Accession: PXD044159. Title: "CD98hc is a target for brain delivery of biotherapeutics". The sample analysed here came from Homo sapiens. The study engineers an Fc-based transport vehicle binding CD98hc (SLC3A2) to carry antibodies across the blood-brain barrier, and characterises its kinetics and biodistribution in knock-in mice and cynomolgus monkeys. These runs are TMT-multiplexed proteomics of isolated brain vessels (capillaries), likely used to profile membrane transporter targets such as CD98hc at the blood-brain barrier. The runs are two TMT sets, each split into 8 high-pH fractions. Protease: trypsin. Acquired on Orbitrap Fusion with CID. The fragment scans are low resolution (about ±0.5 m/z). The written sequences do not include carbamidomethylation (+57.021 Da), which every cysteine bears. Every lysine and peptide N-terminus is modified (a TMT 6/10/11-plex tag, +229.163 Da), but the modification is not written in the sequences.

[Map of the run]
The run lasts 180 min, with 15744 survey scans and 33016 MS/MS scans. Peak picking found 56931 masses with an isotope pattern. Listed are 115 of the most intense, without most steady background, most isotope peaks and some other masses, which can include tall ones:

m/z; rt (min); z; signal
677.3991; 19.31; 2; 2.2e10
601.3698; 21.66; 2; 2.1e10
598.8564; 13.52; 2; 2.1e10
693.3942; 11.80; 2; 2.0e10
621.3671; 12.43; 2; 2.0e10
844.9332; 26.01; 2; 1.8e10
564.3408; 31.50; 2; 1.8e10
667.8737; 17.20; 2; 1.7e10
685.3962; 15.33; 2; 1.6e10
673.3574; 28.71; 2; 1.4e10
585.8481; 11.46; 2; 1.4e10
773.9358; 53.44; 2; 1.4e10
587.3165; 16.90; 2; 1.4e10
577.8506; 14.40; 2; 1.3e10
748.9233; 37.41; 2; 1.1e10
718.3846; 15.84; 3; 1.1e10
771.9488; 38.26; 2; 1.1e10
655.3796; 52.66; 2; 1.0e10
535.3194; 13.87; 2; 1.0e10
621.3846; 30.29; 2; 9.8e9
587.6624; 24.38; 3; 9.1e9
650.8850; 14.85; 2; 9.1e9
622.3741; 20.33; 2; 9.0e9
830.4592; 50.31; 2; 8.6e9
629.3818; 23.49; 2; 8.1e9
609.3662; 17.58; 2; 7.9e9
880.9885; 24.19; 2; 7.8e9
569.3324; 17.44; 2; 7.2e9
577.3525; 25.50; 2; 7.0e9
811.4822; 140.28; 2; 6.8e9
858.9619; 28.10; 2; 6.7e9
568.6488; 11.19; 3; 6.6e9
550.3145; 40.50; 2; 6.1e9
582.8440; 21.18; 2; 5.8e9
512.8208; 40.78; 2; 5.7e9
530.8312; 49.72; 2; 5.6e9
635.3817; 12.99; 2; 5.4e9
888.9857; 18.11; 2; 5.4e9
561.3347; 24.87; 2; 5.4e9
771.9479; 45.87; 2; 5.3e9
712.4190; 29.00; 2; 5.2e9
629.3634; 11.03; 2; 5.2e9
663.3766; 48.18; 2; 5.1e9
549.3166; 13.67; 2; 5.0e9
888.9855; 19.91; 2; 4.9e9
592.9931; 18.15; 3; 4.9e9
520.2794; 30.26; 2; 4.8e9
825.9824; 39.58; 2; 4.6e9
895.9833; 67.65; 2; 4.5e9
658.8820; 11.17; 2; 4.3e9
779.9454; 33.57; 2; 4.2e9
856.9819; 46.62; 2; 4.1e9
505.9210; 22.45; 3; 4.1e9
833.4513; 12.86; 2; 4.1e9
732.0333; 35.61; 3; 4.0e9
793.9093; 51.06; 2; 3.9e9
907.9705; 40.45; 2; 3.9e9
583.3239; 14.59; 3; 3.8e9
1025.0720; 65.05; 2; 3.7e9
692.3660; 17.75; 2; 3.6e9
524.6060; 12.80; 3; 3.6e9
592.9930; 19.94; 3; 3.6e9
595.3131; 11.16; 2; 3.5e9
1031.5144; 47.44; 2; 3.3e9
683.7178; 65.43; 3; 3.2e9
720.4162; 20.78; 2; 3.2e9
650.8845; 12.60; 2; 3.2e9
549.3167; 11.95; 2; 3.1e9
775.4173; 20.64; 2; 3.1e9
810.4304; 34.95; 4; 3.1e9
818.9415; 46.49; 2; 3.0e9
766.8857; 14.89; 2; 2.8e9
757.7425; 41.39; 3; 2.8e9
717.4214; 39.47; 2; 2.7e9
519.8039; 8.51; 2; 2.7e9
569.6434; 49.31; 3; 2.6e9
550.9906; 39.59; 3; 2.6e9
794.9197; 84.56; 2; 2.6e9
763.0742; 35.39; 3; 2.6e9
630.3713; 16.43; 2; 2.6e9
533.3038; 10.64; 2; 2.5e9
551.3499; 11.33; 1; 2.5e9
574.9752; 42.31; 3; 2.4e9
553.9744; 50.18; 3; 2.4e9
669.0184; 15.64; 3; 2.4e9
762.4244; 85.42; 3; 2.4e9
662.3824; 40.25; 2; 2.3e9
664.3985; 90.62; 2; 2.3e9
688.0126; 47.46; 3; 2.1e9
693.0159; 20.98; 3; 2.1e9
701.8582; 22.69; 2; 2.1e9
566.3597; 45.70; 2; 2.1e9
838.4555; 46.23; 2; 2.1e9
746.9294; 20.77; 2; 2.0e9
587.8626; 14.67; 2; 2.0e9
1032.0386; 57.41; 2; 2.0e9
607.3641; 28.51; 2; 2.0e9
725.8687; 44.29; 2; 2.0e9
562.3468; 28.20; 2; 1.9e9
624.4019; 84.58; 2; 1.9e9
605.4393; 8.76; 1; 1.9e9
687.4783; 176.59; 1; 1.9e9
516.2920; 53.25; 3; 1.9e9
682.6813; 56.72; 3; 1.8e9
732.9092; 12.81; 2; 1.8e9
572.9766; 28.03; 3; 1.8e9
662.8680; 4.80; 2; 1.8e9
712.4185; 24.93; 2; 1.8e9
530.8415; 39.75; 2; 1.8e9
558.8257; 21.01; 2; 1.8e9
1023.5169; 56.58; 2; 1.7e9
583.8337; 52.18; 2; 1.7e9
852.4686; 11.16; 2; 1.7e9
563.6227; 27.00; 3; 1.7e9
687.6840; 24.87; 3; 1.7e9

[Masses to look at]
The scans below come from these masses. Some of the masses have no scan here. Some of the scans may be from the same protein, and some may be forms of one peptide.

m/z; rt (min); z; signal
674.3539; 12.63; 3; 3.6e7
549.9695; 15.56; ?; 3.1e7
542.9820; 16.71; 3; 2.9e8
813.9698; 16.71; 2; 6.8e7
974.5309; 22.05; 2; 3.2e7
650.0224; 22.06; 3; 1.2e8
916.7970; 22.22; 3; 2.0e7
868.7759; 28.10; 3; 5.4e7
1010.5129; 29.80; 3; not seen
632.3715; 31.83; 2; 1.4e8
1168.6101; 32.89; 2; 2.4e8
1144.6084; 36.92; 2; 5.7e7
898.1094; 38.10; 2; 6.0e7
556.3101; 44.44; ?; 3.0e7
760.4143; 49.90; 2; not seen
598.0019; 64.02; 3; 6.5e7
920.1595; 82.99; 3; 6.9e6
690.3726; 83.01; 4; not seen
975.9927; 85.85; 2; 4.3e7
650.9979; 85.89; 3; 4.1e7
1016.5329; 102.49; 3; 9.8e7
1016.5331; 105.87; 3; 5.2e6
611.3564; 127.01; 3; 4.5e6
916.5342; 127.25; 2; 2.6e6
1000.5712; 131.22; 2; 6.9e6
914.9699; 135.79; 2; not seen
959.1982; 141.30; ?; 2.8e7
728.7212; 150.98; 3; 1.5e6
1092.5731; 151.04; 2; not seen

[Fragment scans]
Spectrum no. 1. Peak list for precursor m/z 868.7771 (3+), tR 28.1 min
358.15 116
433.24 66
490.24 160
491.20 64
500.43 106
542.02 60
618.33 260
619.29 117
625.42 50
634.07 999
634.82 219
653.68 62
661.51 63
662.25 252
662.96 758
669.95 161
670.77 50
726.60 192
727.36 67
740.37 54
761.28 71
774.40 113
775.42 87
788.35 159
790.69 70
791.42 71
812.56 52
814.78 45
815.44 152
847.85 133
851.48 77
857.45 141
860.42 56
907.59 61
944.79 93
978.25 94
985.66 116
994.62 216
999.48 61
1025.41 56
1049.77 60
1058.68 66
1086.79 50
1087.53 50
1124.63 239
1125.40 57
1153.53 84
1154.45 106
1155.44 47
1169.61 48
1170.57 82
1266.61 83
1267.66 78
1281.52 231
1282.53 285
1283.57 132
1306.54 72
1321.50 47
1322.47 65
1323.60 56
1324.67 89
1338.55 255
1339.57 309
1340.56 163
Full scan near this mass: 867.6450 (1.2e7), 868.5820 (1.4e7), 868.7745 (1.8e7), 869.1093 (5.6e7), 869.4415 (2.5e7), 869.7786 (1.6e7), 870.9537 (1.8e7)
Matched peaks: {"y2": 433.24, "y3": 490.24, "y4": 618.33, "y6": 774.40, "y8": 999.48, "y8 2+": 500.43, "y10": 1169.61, "y11": 1266.61, "y11 2+": 634.07, "y12 2+": 662.25, "y13 2+": 726.60, "y16 2+": 847.85, "b2": 358.15, "b5": 625.42, "b6": 740.37, "b9": 1025.41, "b11": 1153.53, "b12": 1281.52, "b13": 1338.55, "b13 2+": 669.95, "b19 2+": 944.79, "b13-NH3": 1321.50, "y3 iso1": 491.20, "y4 iso1": 619.29, "y11 iso1": 1267.66}
Ranked matches:
* GAP(ox)GPDGNNGAQGPP(ox)GPQGVQGGK, moderate, 70%
Source protein: Collagen alpha-2(I) chain (COL1A2, P08123), if the peptide is right

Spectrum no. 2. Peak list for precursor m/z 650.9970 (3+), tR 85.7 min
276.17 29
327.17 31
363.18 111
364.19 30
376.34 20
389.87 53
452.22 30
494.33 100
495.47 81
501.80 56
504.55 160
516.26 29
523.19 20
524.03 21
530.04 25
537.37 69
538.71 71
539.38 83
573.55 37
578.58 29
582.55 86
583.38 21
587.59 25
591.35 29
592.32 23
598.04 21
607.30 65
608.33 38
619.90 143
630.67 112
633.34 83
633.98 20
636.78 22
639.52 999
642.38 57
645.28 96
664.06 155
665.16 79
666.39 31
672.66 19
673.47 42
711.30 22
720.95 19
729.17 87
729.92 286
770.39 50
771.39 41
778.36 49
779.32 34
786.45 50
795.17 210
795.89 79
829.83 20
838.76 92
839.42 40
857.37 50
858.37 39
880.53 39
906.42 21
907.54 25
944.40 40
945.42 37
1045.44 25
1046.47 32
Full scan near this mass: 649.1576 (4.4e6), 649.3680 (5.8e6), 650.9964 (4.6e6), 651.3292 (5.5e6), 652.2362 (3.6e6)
Matched peaks: {"y2": 276.17, "y3": 363.18, "y4": 494.33, "y5": 607.30, "y6": 770.39, "y7": 857.37, "y8": 944.40, "y9": 1045.44, "b6": 778.36, "b7": 906.42, "b8 2+": 504.55, "b12 2+": 729.17, "b13 2+": 795.17, "b14 2+": 838.76, "y7-H2O": 839.42, "b10-H2O 2+": 582.55, "b11-H2O 2+ or y12-NH3 2+": 664.06, "precursor-H2O 3+": 645.28, "y3 iso1": 364.19}
Ranked matches:
* SAYGGLQTSSYLMSTR, very high, 99%
Source protein: Neurofilament light polypeptide (NEFL, P07196)

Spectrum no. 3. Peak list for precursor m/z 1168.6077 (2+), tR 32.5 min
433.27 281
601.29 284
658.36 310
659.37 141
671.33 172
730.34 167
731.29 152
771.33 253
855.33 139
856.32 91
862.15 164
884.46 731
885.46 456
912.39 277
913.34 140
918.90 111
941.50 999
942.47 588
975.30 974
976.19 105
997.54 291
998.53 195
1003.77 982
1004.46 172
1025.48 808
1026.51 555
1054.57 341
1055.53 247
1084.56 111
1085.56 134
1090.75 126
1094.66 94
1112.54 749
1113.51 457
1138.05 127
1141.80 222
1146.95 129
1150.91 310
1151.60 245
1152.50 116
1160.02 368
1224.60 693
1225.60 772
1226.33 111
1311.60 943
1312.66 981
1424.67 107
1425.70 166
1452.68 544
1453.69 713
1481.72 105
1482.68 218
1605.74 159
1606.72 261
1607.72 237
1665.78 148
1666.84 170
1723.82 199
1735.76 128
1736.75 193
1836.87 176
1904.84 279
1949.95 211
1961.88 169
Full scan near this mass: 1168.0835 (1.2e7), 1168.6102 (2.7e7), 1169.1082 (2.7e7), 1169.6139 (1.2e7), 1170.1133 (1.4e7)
Matched peaks: {"y2": 433.27, "y4": 601.29, "y5": 658.36, "y6": 771.33, "y7": 884.46, "y8": 941.50, "y9": 1054.57, "y11": 1224.60, "y12": 1311.60, "y13": 1424.67, "y14": 1481.72, "y16": 1665.78, "y17 2+": 862.15, "y18 2+": 918.90, "y19 2+": 975.30, "y20 2+": 1003.77, "b5": 671.33, "b7": 855.33, "b8": 912.39, "b9": 1025.48, "b10": 1112.54, "b14": 1452.68, "b17": 1735.76, "b11-H2O": 1151.60, "a9": 997.54, "a10": 1084.56, "precursor-H2O 2+": 1160.02, "y5 iso1": 659.37, "b7 iso1": 856.32, "y7 iso1": 885.46, "b8 iso1": 913.34, "y8 iso1": 942.47, "b9 iso1": 1026.51, "y9 iso1": 1055.53, "b10 iso1": 1113.51, "b11-H2O iso1": 1152.50, "y16 iso1": 1666.84}
Ranked matches:
* TGP(ox)P(ox)GPSGISGP(ox)P(ox)GP(ox)P(ox)GPAGK, moderate, 70%
Source protein: Collagen alpha-2(I) chain (COL1A2, P08123), if the peptide is right

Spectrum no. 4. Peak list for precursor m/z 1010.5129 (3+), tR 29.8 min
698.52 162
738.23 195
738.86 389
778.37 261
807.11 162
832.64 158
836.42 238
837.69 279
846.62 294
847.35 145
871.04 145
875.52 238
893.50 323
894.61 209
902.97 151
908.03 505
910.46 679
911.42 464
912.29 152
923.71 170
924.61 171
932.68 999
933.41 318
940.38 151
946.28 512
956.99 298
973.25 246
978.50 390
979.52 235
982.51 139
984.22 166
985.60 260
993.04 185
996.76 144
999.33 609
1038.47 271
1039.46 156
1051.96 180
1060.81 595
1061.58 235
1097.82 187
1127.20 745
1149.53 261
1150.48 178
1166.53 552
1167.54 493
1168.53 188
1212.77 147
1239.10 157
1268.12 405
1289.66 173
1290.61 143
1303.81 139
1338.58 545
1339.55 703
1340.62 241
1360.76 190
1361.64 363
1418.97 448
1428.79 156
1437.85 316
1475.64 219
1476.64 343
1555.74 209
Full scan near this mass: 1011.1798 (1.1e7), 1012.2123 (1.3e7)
Matched peaks: {"y10": 910.46, "y12": 1038.47, "y13": 1166.53, "y15": 1338.58, "y16": 1475.64, "y16 2+": 738.23, "y17 2+": 807.11, "y19 2+": 871.04, "y24 2+": 1097.82, "y28 2+": 1303.81, "b6": 836.42, "b7": 893.50, "b11": 1289.66, "b12": 1360.76, "b15 2+": 846.62, "b17 2+": 932.68, "b18 2+": 996.76, "b20 2+": 1060.81, "b24 2+": 1239.10, "y13-NH3": 1149.53, "b7 iso1": 894.61, "y10 iso1": 911.42, "y12 iso1": 1039.46, "y13-NH3 iso1": 1150.48, "y13 iso1": 1167.54, "b11 iso1": 1290.61}
Ranked matches:
* GHNGLQGLP(ox)GIAGHHGDQGAP(ox)GSVGPAGPR, very low, 35%
Source protein: Collagen alpha-2(I) chain (COL1A2, P08123), if the peptide is right

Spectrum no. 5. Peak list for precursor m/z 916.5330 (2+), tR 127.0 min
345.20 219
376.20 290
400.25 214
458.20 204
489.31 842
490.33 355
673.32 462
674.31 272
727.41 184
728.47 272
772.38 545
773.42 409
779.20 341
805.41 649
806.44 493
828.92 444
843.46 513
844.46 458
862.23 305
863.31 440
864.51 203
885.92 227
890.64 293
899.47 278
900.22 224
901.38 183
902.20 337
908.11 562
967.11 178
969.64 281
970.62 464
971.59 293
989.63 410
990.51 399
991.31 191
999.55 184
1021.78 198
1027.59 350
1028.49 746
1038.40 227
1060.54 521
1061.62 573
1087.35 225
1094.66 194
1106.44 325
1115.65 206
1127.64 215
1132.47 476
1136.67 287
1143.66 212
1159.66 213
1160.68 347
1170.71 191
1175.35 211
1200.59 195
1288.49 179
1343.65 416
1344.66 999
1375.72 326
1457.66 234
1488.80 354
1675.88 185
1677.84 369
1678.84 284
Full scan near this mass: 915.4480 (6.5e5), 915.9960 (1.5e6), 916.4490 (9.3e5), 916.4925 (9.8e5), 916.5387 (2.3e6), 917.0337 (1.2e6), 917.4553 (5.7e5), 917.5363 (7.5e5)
Matched peaks: {"y1": 376.20, "y2": 489.31, "y5": 805.41, "y7": 989.63, "y8": 1060.54, "y9": 1159.66, "b1": 345.20, "b2": 458.20, "b4": 673.32, "b5": 772.38, "b6": 843.46, "b8": 1027.59, "b11": 1343.65, "a8": 999.55, "a10": 1200.59, "y2 iso1": 490.33}
Ranked matches:
* DLSQVAAISNDLK, very high, 99%
Source protein: Neurofilament light polypeptide (NEFL, P07196)

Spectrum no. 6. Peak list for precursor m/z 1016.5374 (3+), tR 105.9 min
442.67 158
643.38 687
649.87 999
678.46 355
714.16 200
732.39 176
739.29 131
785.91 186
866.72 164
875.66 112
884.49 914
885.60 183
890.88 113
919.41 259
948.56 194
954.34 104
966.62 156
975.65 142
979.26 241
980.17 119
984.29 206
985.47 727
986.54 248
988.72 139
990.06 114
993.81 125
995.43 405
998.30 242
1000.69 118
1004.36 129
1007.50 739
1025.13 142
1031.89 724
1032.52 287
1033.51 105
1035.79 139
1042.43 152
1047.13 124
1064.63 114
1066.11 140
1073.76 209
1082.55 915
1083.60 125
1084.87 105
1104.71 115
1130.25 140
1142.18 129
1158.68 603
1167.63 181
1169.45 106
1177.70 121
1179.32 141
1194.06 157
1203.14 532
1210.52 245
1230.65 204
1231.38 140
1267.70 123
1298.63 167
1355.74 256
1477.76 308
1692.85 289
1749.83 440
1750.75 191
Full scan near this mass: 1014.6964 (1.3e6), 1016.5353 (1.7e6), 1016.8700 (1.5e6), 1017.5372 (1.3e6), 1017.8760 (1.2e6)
Matched peaks: {"y4": 643.38, "y7": 884.49, "y11": 1298.63, "y11 2+": 649.87, "y12": 1355.74, "y12 2+": 678.46, "y15 2+": 785.91, "y17 2+": 890.88, "y18 2+": 919.41, "y21 2+": 1031.89, "y24 2+": 1158.68, "b6": 732.39, "b9": 985.47, "b10": 1042.43, "b12": 1210.52, "b13": 1267.70, "b15": 1477.76, "b15 2+": 739.29, "b18": 1692.85, "b19": 1749.83, "b19 2+": 875.66, "b23 2+": 1082.55, "b25 2+": 1167.63, "b26 2+": 1203.14, "b23-H2O 2+": 1073.76, "b26-H2O 2+": 1194.06, "y23 2+ or b24-H2O 2+": 1130.25, "y7 iso1": 885.60, "b9 iso1": 986.54, "b19 iso1": 1750.75}
Ranked matches:
* GSDGSVGPVGPAGPIGSAGPP(ox)GFP(ox)GAP(ox)GPK, very low, 35%
Source protein: Collagen alpha-2(I) chain (COL1A2, P08123), if the peptide is right

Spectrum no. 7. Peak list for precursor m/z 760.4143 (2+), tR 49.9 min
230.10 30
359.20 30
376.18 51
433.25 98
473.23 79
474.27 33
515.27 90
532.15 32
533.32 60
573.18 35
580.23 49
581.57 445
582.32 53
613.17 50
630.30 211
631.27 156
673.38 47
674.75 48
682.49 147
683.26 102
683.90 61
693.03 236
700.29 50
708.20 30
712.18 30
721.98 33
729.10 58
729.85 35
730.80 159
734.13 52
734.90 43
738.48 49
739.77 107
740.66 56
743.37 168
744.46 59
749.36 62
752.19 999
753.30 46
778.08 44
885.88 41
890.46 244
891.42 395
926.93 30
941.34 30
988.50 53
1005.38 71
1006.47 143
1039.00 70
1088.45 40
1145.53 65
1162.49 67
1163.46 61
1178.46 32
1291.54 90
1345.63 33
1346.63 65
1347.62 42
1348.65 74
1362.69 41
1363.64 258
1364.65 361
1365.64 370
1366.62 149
Matched peaks: {"y1": 376.18, "y2": 433.25, "y3": 580.23, "y4": 743.37, "y5": 890.46, "y7 2+": 581.57, "b2": 515.27, "b3": 630.30, "y6-NH3": 988.50, "a4": 749.36, "precursor-NH3 2+": 752.19, "y4 iso1": 744.46}
Ranked matches:
* ERDFYFGK, high, 90%
Source protein: Microtubule-associated protein RP/EB family member 1 (MAPRE1, Q15691) (or a close relative)

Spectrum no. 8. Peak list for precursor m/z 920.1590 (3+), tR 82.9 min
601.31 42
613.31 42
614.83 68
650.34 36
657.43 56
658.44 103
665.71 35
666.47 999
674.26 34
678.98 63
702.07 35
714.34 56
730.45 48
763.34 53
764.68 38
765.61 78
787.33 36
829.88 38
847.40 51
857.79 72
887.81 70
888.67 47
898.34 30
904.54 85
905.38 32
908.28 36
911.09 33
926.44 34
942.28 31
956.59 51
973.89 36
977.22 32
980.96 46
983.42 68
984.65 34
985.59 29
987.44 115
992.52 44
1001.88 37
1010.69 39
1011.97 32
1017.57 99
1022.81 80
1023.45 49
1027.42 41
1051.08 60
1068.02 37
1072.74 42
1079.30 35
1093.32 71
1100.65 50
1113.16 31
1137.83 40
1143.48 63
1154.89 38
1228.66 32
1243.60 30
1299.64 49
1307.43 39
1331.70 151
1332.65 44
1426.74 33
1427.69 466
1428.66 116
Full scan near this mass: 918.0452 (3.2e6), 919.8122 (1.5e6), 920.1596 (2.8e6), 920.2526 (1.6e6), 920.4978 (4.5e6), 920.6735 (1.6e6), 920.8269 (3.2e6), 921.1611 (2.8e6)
Matched peaks: {"y4": 601.31, "y5": 658.44, "y12": 1331.70, "y12 2+": 666.47, "y13 2+": 702.07, "y14 2+": 730.45, "y20 2+": 956.59, "b7": 904.54, "b9": 1100.65, "b11": 1228.66, "b12": 1299.64, "b14": 1427.69, "b21 2+": 1051.08, "b7 iso1": 905.38, "y12 iso1": 1332.65, "b14 iso1": 1428.66}
Ranked matches:
* GYP(ox)GNIGPVGAAGAP(ox)GP(ox)HGPVGPAGK, very low, 25%
* GYP(ox)GNIGPVGAAGAP(ox)GPHGP(ox)VGPAGK, very low, 10%
The site of the modification is ambiguous.
Source protein: Collagen alpha-2(I) chain (COL1A2, P08123), if the peptide is right

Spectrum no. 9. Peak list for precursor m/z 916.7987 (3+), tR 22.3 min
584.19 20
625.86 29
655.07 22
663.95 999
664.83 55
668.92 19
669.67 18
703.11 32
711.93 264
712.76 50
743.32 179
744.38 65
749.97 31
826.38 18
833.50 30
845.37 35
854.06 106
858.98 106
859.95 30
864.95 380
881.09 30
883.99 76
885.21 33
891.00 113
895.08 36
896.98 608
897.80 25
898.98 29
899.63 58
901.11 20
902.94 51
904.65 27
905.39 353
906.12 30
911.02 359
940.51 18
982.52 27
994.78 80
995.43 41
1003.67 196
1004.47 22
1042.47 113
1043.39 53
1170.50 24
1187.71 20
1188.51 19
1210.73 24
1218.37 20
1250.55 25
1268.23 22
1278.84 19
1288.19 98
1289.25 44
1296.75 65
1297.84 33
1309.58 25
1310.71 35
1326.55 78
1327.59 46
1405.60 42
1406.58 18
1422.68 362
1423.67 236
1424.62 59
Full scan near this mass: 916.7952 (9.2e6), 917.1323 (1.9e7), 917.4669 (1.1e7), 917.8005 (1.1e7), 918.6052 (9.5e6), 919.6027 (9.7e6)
Matched peaks: {"y7": 743.32, "y10": 1042.47, "y13": 1326.55, "y13 2+": 663.95, "y18 2+": 883.99, "b8": 826.38, "b9": 982.52, "b12": 1250.55, "b14": 1422.68, "b14 2+": 711.93, "b17 2+": 854.06, "b20 2+": 1003.67, "b24 2+": 1210.73, "b26 3+": 858.98, "y7 iso1": 744.38, "y10 iso1": 1043.39, "y13 iso1": 1327.59, "b14 iso1": 1423.67}
Ranked matches:
* GASGPAGVRGPNGDAGRP(ox)GEP(ox)GLMGPR, very low, 35%
Source protein: Collagen alpha-2(I) chain (COL1A2, P08123), if the peptide is right

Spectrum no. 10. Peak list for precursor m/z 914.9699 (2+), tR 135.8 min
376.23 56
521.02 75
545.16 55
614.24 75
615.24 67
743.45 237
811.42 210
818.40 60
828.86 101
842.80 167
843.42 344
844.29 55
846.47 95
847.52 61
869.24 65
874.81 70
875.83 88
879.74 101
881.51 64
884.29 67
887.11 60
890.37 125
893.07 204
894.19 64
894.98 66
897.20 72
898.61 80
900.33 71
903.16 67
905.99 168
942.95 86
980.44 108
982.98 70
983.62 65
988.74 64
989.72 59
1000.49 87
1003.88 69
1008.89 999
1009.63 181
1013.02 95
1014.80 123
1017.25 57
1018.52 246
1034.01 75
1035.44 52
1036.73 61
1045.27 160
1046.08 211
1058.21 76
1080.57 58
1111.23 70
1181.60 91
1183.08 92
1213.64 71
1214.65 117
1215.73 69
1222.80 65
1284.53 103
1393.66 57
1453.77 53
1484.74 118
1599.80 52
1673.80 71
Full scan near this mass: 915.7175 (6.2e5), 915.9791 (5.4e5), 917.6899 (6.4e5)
Matched peaks: {"y6": 811.42, "y11": 1284.53, "y13": 1484.74, "b6": 846.47, "b8": 1018.52, "b9": 1181.60, "b11": 1393.66, "b8-H2O": 1000.49, "a6": 818.40, "precursor-H2O 2+": 905.99, "b6 iso1": 847.52}
Ranked matches:
* DSLTSLGDYVLTCR, very high, 99%
Source protein: SH2 domain-containing protein 3C (SH2D3C, Q8N5H7)

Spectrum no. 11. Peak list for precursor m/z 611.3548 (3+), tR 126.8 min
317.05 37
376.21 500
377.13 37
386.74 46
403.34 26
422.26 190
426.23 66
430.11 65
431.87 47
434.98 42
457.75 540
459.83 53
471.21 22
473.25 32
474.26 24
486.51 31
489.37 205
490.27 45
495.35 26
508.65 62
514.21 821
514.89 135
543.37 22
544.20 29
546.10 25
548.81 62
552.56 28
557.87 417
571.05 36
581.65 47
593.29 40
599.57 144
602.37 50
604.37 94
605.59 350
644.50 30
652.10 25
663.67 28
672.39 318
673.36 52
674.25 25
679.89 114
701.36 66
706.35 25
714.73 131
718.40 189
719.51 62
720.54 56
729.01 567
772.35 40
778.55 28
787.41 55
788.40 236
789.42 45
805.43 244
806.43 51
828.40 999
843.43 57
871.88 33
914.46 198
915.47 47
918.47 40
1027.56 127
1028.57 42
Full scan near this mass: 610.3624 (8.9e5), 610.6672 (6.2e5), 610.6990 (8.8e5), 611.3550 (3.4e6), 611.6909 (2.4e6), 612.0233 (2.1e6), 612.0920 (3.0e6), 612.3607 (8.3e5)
The same neutral mass as scan 5, in a different charge state and at about the same time. The peaks in common include that scan's b5, b6, b8, y1, y2 and y5.
Matched peaks: {"y1": 376.21, "y2": 489.37, "y3": 604.37, "y4": 718.40, "y5": 805.43, "y6": 918.47, "y6 2+": 459.83, "y7 2+": 495.35, "y10 2+": 644.50, "b5": 772.35, "b6": 843.43, "b6 2+": 422.26, "b7": 914.46, "b7 2+": 457.75, "b8": 1027.56, "b8 2+": 514.21, "b9 2+": 557.87, "b11 2+": 672.39, "b12 2+": 729.01, "y4-NH3": 701.36, "y5-H2O": 787.41, "y5-NH3": 788.40, "precursor-H2O 3+": 605.59, "y1 iso1": 377.13, "y2 iso1": 490.27, "y4 iso1": 719.51, "y5-NH3 iso1": 789.42, "y5 iso1": 806.43, "b7 iso1": 915.47, "b8 iso1": 1028.57}
Ranked matches:
* DLSQVAAISNDLK, very high, 99%
Source protein: Neurofilament light polypeptide (NEFL, P07196)

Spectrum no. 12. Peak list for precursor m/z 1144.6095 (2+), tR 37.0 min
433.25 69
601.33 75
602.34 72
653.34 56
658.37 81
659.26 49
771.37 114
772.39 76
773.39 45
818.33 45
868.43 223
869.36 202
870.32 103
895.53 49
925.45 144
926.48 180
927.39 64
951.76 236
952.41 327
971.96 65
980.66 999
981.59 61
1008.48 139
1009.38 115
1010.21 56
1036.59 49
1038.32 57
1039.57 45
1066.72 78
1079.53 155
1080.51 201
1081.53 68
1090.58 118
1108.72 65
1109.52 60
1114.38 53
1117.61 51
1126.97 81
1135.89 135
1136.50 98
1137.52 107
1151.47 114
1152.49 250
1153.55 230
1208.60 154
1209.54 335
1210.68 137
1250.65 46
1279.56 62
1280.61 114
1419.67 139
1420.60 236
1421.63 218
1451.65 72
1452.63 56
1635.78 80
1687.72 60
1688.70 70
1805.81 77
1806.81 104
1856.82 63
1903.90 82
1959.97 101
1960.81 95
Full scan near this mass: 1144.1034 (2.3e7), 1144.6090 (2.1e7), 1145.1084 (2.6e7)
Matched peaks: {"y2": 433.25, "y4": 601.33, "y5": 658.37, "y6": 771.37, "y7": 868.43, "y8": 925.45, "y12": 1279.56, "b11": 1153.55, "b12": 1250.65, "b14": 1420.60, "b17": 1687.72, "y10-H2O": 1117.61, "b10-NH3": 1079.53, "b14 iso1": 1421.63, "b17 iso1": 1688.70}
Ranked matches:
* TGPP(ox)GPSGISGPP(ox)GPP(ox)GPAGK, very low, 35%
Source protein: Collagen alpha-2(I) chain (COL1A2, P08123), if the peptide is right

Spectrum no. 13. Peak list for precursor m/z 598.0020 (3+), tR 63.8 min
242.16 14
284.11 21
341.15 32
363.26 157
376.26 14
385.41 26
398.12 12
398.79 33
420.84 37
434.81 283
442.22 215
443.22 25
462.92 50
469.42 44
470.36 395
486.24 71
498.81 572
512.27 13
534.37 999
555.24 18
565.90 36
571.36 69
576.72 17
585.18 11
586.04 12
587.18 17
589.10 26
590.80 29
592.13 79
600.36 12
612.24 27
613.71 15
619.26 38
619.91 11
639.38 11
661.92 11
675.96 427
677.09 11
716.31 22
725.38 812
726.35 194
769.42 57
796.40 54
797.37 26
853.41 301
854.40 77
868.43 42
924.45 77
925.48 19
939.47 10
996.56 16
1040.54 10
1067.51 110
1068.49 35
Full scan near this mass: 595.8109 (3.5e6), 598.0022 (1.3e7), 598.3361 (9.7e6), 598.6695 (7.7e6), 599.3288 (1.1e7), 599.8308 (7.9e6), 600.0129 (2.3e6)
Matched peaks: {"y4": 442.22, "y6": 612.24, "y7": 725.38, "y7 2+": 363.26, "y8": 796.40, "y8 2+": 398.79, "y9": 853.41, "y10": 924.45, "y10 2+": 462.92, "b4": 486.24, "b7": 769.42, "b8": 868.43, "b8 2+": 434.81, "b9": 939.47, "b9 2+": 470.36, "b10": 996.56, "b10 2+": 498.81, "b11": 1067.51, "b11 2+": 534.37, "b12 2+": 590.80, "b13 2+": 619.26, "b14 2+": 675.96, "a5": 571.36, "y4 iso1": 443.22, "y7 iso1": 726.35, "y8 iso1": 797.37, "y9 iso1": 854.40, "y10 iso1": 925.48, "b11 iso1": 1068.49}
Ranked matches:
* GAAGLP(ox)GVAGAP(ox)GLP(ox)GPR, moderate, 70%
Source protein: Collagen alpha-2(I) chain (COL1A2, P08123), if the peptide is right

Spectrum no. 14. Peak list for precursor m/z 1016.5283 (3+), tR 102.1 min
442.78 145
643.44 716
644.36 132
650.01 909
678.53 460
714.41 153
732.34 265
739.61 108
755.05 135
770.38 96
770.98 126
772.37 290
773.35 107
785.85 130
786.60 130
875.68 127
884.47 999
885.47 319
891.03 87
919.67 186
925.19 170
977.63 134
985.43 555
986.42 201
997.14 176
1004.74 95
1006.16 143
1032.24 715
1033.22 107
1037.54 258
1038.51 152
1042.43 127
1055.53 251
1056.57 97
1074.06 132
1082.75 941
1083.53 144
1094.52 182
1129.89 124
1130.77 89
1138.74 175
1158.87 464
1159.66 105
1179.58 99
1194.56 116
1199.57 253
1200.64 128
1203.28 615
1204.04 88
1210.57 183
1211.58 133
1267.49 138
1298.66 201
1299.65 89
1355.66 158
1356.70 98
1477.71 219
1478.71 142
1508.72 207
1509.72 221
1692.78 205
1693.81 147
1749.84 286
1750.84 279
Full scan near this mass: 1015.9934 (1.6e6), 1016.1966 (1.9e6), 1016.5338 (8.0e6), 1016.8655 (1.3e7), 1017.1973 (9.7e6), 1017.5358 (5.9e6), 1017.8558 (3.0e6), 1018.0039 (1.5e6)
Matched peaks: {"y4": 643.44, "y5": 714.41, "y7": 884.47, "y7 2+": 442.78, "y11": 1298.66, "y11 2+": 650.01, "y12": 1355.66, "y12 2+": 678.53, "y15 2+": 785.85, "y17 2+": 891.03, "y18 2+": 919.67, "y21 2+": 1032.24, "y24 2+": 1158.87, "b6": 732.34, "b9": 985.43, "b10": 1042.43, "b12": 1210.57, "b13": 1267.49, "b15": 1477.71, "b15 2+": 739.61, "b18": 1692.78, "b19": 1749.84, "b19 2+": 875.68, "b23 2+": 1082.75, "b26 2+": 1203.28, "y4 iso1": 644.36, "y7 iso1": 885.47, "b9 iso1": 986.42, "b12 iso1": 1211.58, "y11 iso1": 1299.65, "y12 iso1": 1356.70, "b15 iso1": 1478.71, "b18 iso1": 1693.81, "b19 iso1": 1750.84}
Ranked matches:
* GSDGSVGPVGPAGPIGSAGPP(ox)GFP(ox)GAP(ox)GPK, very low, 35%
Source protein: Collagen alpha-2(I) chain (COL1A2, P08123), if the peptide is right

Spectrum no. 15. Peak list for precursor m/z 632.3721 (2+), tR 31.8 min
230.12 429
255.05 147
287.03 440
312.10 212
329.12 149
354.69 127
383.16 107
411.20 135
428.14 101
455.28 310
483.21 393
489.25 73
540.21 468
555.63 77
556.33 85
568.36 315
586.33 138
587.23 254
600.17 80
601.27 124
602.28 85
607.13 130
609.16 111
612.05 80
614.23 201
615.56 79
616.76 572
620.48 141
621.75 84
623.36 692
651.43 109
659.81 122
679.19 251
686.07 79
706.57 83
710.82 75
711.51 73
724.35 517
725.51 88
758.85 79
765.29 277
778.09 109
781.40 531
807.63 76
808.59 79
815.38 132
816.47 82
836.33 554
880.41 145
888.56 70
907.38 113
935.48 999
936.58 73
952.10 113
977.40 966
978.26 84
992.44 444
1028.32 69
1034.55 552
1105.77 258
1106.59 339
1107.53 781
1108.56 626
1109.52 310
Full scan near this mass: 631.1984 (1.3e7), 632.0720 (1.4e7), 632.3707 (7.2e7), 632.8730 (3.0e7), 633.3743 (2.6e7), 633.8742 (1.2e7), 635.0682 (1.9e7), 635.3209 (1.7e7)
Matched peaks: {"y3": 329.12, "y4": 428.14, "y6": 556.33, "y8": 724.35, "y9": 781.40, "y10": 880.41, "y11": 977.40, "y11 2+": 489.25, "b1": 287.03, "b3": 483.21, "b4": 540.21, "b7": 765.29, "b8": 836.33, "b9": 935.48, "b10": 992.44, "y2-NH3": 255.05, "y3-NH3": 312.10, "y4-NH3": 411.20, "a3": 455.28, "precursor-H2O 2+": 623.36, "y8 iso1": 725.51, "b9 iso1": 936.58, "y11 iso1": 978.26}
Ranked matches:
* GPVGPAGAVGPR, very high, 99%
Source protein: Collagen alpha-2(I) chain (COL1A2, P08123)

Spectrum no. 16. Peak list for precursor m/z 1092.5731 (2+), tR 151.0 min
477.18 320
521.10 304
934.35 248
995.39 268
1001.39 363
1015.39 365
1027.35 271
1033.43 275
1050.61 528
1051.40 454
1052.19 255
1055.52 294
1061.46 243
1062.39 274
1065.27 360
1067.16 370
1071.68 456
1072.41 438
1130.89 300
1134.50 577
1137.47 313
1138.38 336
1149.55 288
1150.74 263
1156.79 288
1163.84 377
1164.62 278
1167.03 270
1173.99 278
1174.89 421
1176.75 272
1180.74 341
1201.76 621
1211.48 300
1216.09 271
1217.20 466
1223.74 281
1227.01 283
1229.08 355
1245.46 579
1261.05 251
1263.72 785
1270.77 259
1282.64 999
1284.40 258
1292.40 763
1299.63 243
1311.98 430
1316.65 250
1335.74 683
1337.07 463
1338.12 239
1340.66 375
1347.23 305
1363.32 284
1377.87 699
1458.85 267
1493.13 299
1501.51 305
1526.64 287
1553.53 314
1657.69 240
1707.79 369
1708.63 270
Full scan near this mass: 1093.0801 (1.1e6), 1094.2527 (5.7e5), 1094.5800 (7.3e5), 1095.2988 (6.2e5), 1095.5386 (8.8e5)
Matched peaks: {"y2": 477.18, "y8": 1134.50, "y11": 1526.64, "y12": 1657.69, "b7": 1050.61, "b13": 1707.79, "b7-NH3": 1033.43, "b13 iso1": 1708.63}
Ranked matches:
* LIAMYNDGAEVWDTK, high, 90%
Source protein: WD repeat-containing protein 11 (WDR11, Q9BZH6)

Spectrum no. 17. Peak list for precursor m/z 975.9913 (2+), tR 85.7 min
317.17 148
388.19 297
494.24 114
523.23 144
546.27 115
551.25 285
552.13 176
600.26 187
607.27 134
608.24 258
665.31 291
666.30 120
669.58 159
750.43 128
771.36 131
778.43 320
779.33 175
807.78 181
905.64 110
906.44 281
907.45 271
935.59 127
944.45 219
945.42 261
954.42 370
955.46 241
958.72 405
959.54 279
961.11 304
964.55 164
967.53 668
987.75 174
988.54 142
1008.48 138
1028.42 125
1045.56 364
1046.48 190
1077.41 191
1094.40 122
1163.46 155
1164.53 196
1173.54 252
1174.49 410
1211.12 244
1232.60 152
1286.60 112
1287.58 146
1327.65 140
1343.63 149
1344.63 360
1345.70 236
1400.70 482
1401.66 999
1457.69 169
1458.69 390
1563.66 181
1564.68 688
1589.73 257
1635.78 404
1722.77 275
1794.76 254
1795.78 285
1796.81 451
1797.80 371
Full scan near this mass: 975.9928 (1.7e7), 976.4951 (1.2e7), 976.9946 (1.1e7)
The same neutral mass as scan 2, in a different charge state and at about the same time. The peaks in common include that scan's b6, b7, y4, y5, y8 and y9.
Matched peaks: {"y4": 494.24, "y5": 607.27, "y8": 944.45, "y9": 1045.56, "y10": 1173.54, "y11": 1286.60, "y12": 1343.63, "y13": 1400.70, "y14": 1563.66, "b1": 317.17, "b2": 388.19, "b3": 551.25, "b4": 608.24, "b5": 665.31, "b6": 778.43, "b7": 906.44, "b9": 1094.40, "b11": 1344.63, "b12": 1457.69, "y9-NH3": 1028.42, "b10-H2O": 1163.46, "b10-NH3": 1164.53, "b11-NH3": 1327.65, "a3": 523.23, "a6": 750.43, "b5 iso1": 666.30, "b6 iso1": 779.33, "y9 iso1": 1046.48, "b11 iso1": 1345.70}
Ranked matches:
* SAYGGLQTSSYLMSTR, very high, 99%
Source protein: Neurofilament light polypeptide (NEFL, P07196)

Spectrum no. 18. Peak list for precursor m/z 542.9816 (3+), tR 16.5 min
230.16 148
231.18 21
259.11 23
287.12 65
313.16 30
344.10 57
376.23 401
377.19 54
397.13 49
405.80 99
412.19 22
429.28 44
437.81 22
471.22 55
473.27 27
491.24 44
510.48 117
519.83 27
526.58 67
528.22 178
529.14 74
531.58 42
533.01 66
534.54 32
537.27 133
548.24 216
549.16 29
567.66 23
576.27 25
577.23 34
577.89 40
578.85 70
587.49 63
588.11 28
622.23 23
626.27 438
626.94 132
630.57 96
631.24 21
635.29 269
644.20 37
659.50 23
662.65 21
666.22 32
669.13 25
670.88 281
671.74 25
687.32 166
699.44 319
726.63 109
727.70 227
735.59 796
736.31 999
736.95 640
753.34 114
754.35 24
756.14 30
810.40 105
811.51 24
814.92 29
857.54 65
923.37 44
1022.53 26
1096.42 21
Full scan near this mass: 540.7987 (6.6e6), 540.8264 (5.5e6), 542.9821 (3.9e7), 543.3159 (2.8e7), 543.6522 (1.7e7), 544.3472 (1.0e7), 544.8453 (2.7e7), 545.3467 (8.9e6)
Matched peaks: {"y1": 376.23, "y2": 491.24, "y3": 548.24, "y6 2+": 437.81, "y9 2+": 578.85, "y10 2+": 622.23, "y11 2+": 670.88, "b1": 287.12, "b3": 471.22, "b4": 528.22, "b6": 753.34, "b7": 810.40, "b7 2+": 405.80, "b8": 923.37, "b11 2+": 626.27, "y2-H2O": 473.27, "y4-NH3": 687.32, "a1": 259.11, "precursor-H2O 3+": 537.27, "b4 iso1": 529.14, "y3 iso1": 549.16, "b6 iso1": 754.35, "b7 iso1": 811.51}
Ranked matches:
* GPSGPQGIRGDK, very high, 99%
Source protein: Collagen alpha-2(I) chain (COL1A2, P08123)

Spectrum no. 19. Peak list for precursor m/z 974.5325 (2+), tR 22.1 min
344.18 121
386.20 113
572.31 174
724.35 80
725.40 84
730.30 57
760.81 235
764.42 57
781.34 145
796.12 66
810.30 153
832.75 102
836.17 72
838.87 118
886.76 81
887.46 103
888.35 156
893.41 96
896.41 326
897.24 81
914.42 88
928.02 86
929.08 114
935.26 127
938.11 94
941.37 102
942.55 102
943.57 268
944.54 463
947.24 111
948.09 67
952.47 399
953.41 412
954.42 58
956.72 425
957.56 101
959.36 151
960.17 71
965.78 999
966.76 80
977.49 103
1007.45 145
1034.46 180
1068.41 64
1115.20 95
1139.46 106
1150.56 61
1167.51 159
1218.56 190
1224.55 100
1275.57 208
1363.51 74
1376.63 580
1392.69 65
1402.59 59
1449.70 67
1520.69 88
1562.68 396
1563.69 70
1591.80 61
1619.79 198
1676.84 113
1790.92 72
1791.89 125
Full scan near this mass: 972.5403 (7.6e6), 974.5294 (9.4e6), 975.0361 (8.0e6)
Relative to scan 15, this peptide measures about 684.32 Da heavier. Shared peaks include scan 15's y8, y9 and y11. Shifted by that mass: scan 15's b3 to 1167.51 (b10 here), b4 to 1224.55 (b11 here), b7 to 1449.70 (b14 here), b8 to 1520.69 (b15 here), b9 to 1619.79 (b16 here).
Matched peaks: {"y8": 724.35, "y9": 781.34, "y11": 977.49, "y12": 1034.46, "y14": 1218.56, "y15": 1275.57, "y16": 1376.63, "y18": 1562.68, "b1": 386.20, "b3": 572.31, "b5": 730.30, "b7": 914.42, "b9": 1068.41, "b10": 1167.51, "b11": 1224.55, "b13": 1392.69, "b14": 1449.70, "b14 2+": 725.40, "b15": 1520.69, "b15 2+": 760.81, "b16": 1619.79, "b17": 1676.84, "b17 2+": 838.87, "b18 2+": 887.46, "y9-NH3": 764.42, "b6-NH3": 810.30, "b7-H2O": 896.41, "b8-H2O": 953.41, "b10-NH3": 1150.56, "a16": 1591.80, "precursor-H2O 2+": 965.78, "b7-H2O iso1": 897.24, "y18 iso1": 1563.69}
Ranked matches:
* RGETGPSGPVGPAGAVGPR, very high, 99%
Source protein: Collagen alpha-2(I) chain (COL1A2, P08123)

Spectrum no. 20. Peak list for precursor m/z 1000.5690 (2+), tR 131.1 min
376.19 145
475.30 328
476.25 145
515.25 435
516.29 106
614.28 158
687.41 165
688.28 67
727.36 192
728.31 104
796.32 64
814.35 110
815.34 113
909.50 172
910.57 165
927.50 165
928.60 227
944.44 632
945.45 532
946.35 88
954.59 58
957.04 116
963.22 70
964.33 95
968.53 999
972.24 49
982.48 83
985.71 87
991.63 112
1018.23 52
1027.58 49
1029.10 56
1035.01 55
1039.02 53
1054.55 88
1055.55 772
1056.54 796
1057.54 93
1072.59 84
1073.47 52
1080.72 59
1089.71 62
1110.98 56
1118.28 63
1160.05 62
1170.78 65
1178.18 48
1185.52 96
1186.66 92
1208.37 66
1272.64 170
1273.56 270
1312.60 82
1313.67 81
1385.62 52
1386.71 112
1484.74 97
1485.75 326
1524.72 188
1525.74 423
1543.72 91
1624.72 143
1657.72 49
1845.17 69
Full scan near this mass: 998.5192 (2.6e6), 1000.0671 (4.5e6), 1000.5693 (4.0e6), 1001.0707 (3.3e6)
Matched peaks: -
Ranked matches: none found

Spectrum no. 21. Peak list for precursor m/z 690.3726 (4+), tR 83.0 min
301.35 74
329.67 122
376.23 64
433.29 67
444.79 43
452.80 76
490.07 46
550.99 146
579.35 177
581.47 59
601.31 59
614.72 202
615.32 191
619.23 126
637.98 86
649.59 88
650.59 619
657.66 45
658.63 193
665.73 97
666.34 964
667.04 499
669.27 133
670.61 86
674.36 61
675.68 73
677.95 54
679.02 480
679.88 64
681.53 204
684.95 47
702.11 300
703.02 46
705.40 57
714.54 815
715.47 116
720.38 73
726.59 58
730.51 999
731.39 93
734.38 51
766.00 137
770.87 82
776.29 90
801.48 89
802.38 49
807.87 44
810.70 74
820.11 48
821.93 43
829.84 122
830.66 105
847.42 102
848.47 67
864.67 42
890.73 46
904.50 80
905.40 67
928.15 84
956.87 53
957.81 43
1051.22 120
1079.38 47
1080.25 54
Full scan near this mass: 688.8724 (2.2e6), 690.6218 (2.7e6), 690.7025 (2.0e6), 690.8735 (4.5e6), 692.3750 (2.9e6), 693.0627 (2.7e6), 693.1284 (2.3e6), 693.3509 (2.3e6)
Matched peaks: {"y1": 376.23, "y2": 433.29, "y4": 601.31, "y4 2+": 301.35, "y5": 658.63, "y5 2+": 329.67, "y12 2+": 666.34, "y13 2+": 702.11, "y14 2+": 730.51, "y15 2+": 766.00, "y16 2+": 801.48, "y17 2+": 829.84, "y19 2+": 928.15, "y19 3+": 619.23, "b5": 734.38, "b6": 847.42, "b7": 904.50, "b9 2+": 550.99, "b12 2+": 650.59, "b13 2+": 679.02, "b14 2+": 714.54, "b15 2+": 770.87, "b21 2+": 1051.22, "b6 iso1": 848.47}
Ranked matches:
* GYP(ox)GNIGPVGAAGAP(ox)GPHGP(ox)VGPAGK, very low, 35%
* GYP(ox)GNIGPVGAAGAP(ox)GP(ox)HGPVGPAGK, very low, 35%
The site of the modification is ambiguous.
Source protein: Collagen alpha-2(I) chain (COL1A2, P08123), if the peptide is right

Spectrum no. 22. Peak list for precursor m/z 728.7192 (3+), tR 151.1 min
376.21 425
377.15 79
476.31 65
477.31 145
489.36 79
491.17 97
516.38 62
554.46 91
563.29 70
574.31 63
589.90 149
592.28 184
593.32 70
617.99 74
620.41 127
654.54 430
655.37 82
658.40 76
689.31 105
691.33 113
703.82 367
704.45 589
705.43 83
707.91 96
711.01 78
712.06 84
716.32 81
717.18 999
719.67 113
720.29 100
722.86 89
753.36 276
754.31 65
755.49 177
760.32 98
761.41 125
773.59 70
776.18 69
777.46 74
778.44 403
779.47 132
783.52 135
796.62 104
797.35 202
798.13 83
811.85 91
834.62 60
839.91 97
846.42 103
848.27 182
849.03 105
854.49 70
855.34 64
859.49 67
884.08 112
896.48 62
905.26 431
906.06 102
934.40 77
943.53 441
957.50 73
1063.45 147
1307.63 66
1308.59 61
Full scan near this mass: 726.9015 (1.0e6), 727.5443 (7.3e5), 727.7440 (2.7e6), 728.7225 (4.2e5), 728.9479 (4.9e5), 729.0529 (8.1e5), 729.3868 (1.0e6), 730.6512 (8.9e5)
Matched peaks: {"y1": 376.21, "y2": 477.31, "y3": 592.28, "y4": 778.44, "b4": 658.40, "b8 2+": 554.46, "b9 2+": 589.90, "b10": 1307.63, "b10 2+": 654.54, "b11 2+": 703.82, "b12 2+": 797.35, "b13 2+": 854.49, "b14 2+": 905.26, "y3-H2O": 574.31, "y4-H2O": 760.32, "y4-NH3": 761.41, "y5-H2O": 859.49, "precursor-H2O 3+": 722.86, "y1 iso1": 377.15, "y3 iso1": 593.32, "y4 iso1": 779.47, "b10 iso1": 1308.59}
Ranked matches:
* LIAMYNDGAEVWDTK, high, 90%
Source protein: WD repeat-containing protein 11 (WDR11, Q9BZH6)

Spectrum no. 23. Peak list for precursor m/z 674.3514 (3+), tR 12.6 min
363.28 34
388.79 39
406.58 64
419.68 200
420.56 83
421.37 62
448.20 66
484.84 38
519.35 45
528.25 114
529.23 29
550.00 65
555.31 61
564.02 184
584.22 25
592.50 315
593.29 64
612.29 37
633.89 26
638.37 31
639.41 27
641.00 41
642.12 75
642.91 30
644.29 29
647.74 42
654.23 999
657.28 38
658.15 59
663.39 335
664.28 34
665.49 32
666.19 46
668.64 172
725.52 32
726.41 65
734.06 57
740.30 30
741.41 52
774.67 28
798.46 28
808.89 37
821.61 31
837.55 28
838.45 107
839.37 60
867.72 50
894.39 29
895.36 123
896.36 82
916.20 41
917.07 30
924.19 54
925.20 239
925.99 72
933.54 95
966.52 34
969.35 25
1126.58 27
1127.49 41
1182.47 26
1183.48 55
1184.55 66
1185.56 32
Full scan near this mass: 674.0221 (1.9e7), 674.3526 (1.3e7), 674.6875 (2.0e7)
Matched peaks: {"y5": 555.31, "y6": 612.29, "y8": 838.45, "y8 2+": 419.68, "y9": 895.36, "y9 2+": 448.20, "y10": 966.52, "y16 2+": 741.41, "b4": 654.23, "b9 2+": 528.25, "b10": 1126.58, "b10 2+": 564.02, "b11": 1183.48, "b11 2+": 592.50, "precursor-H2O 3+": 668.64, "y8 iso1": 839.37, "y9 iso1": 896.36}
Ranked matches:
* RGPNGEAGSAGP(ox)P(ox)GPP(ox)GLR, moderate, 70%
Source protein: Collagen alpha-2(I) chain (COL1A2, P08123), if the peptide is right

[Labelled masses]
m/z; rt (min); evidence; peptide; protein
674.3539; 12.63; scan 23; RGPNGEAGSAGP(ox)P(ox)GPP(ox)GLR (uncertain); COL1A2, if the peptide is right
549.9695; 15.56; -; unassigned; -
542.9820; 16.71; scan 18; GPSGPQGIRGDK; COL1A2
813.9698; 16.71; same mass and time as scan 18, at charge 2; GPSGPQGIRGDK; COL1A2
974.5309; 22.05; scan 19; RGETGPSGPVGPAGAVGPR; COL1A2
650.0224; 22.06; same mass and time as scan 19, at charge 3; RGETGPSGPVGPAGAVGPR; COL1A2
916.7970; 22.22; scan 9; GASGPAGVRGPNGDAGRP(ox)GEP(ox)GLMGPR (only a guess); COL1A2, if the peptide is right
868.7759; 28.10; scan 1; GAP(ox)GPDGNNGAQGPP(ox)GPQGVQGGK (uncertain); COL1A2, if the peptide is right
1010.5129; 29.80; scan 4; GHNGLQGLP(ox)GIAGHHGDQGAP(ox)GSVGPAGPR (only a guess); COL1A2, if the peptide is right
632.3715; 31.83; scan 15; GPVGPAGAVGPR; COL1A2
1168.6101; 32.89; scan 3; TGP(ox)P(ox)GPSGISGP(ox)P(ox)GP(ox)P(ox)GPAGK (uncertain); COL1A2, if the peptide is right
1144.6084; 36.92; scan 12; TGPP(ox)GPSGISGPP(ox)GPP(ox)GPAGK (only a guess); COL1A2, if the peptide is right
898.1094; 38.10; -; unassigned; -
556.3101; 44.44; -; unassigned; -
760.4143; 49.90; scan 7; ERDFYFGK; MAPRE1 (or a close relative)
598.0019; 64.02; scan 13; GAAGLP(ox)GVAGAP(ox)GLP(ox)GPR (uncertain); COL1A2, if the peptide is right
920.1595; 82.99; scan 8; GYP(ox)GNIGPVGAAGAP(ox)GP(ox)HGPVGPAGK (only a guess); COL1A2, if the peptide is right
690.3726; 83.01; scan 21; GYP(ox)GNIGPVGAAGAP(ox)GPHGP(ox)VGPAGK (only a guess); COL1A2, if the peptide is right
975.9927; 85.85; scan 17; SAYGGLQTSSYLMSTR; NEFL
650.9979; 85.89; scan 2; SAYGGLQTSSYLMSTR; NEFL
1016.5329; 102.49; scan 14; GSDGSVGPVGPAGPIGSAGPP(ox)GFP(ox)GAP(ox)GPK (only a guess); COL1A2, if the peptide is right
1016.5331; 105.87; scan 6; GSDGSVGPVGPAGPIGSAGPP(ox)GFP(ox)GAP(ox)GPK (only a guess); COL1A2, if the peptide is right
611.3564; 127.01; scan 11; DLSQVAAISNDLK; NEFL
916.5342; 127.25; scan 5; DLSQVAAISNDLK; NEFL
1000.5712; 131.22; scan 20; unassigned; -
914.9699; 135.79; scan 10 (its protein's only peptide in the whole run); DSLTSLGDYVLTCR; SH2D3C (rests on one peptide)
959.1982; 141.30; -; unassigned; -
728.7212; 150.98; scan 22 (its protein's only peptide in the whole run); LIAMYNDGAEVWDTK; WDR11 (rests on one peptide)
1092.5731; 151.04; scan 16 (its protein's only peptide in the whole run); LIAMYNDGAEVWDTK; WDR11 (rests on one peptide)

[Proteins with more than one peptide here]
- Scans 2, 5, 11 and 17: 2 peptides of Neurofilament light polypeptide (NEFL, P07196). These scans cover residues 72-84 and 422-437 of its 543 residues.
- Scans 15, 18 and 19: 3 peptides of Collagen alpha-2(I) chain (COL1A2, P08123). These scans cover residues 978-1008 of its 1366 residues. Scans 1, 3, 4, 6, 8, 9, 12, 13, 14, 21 and 23 may belong here too.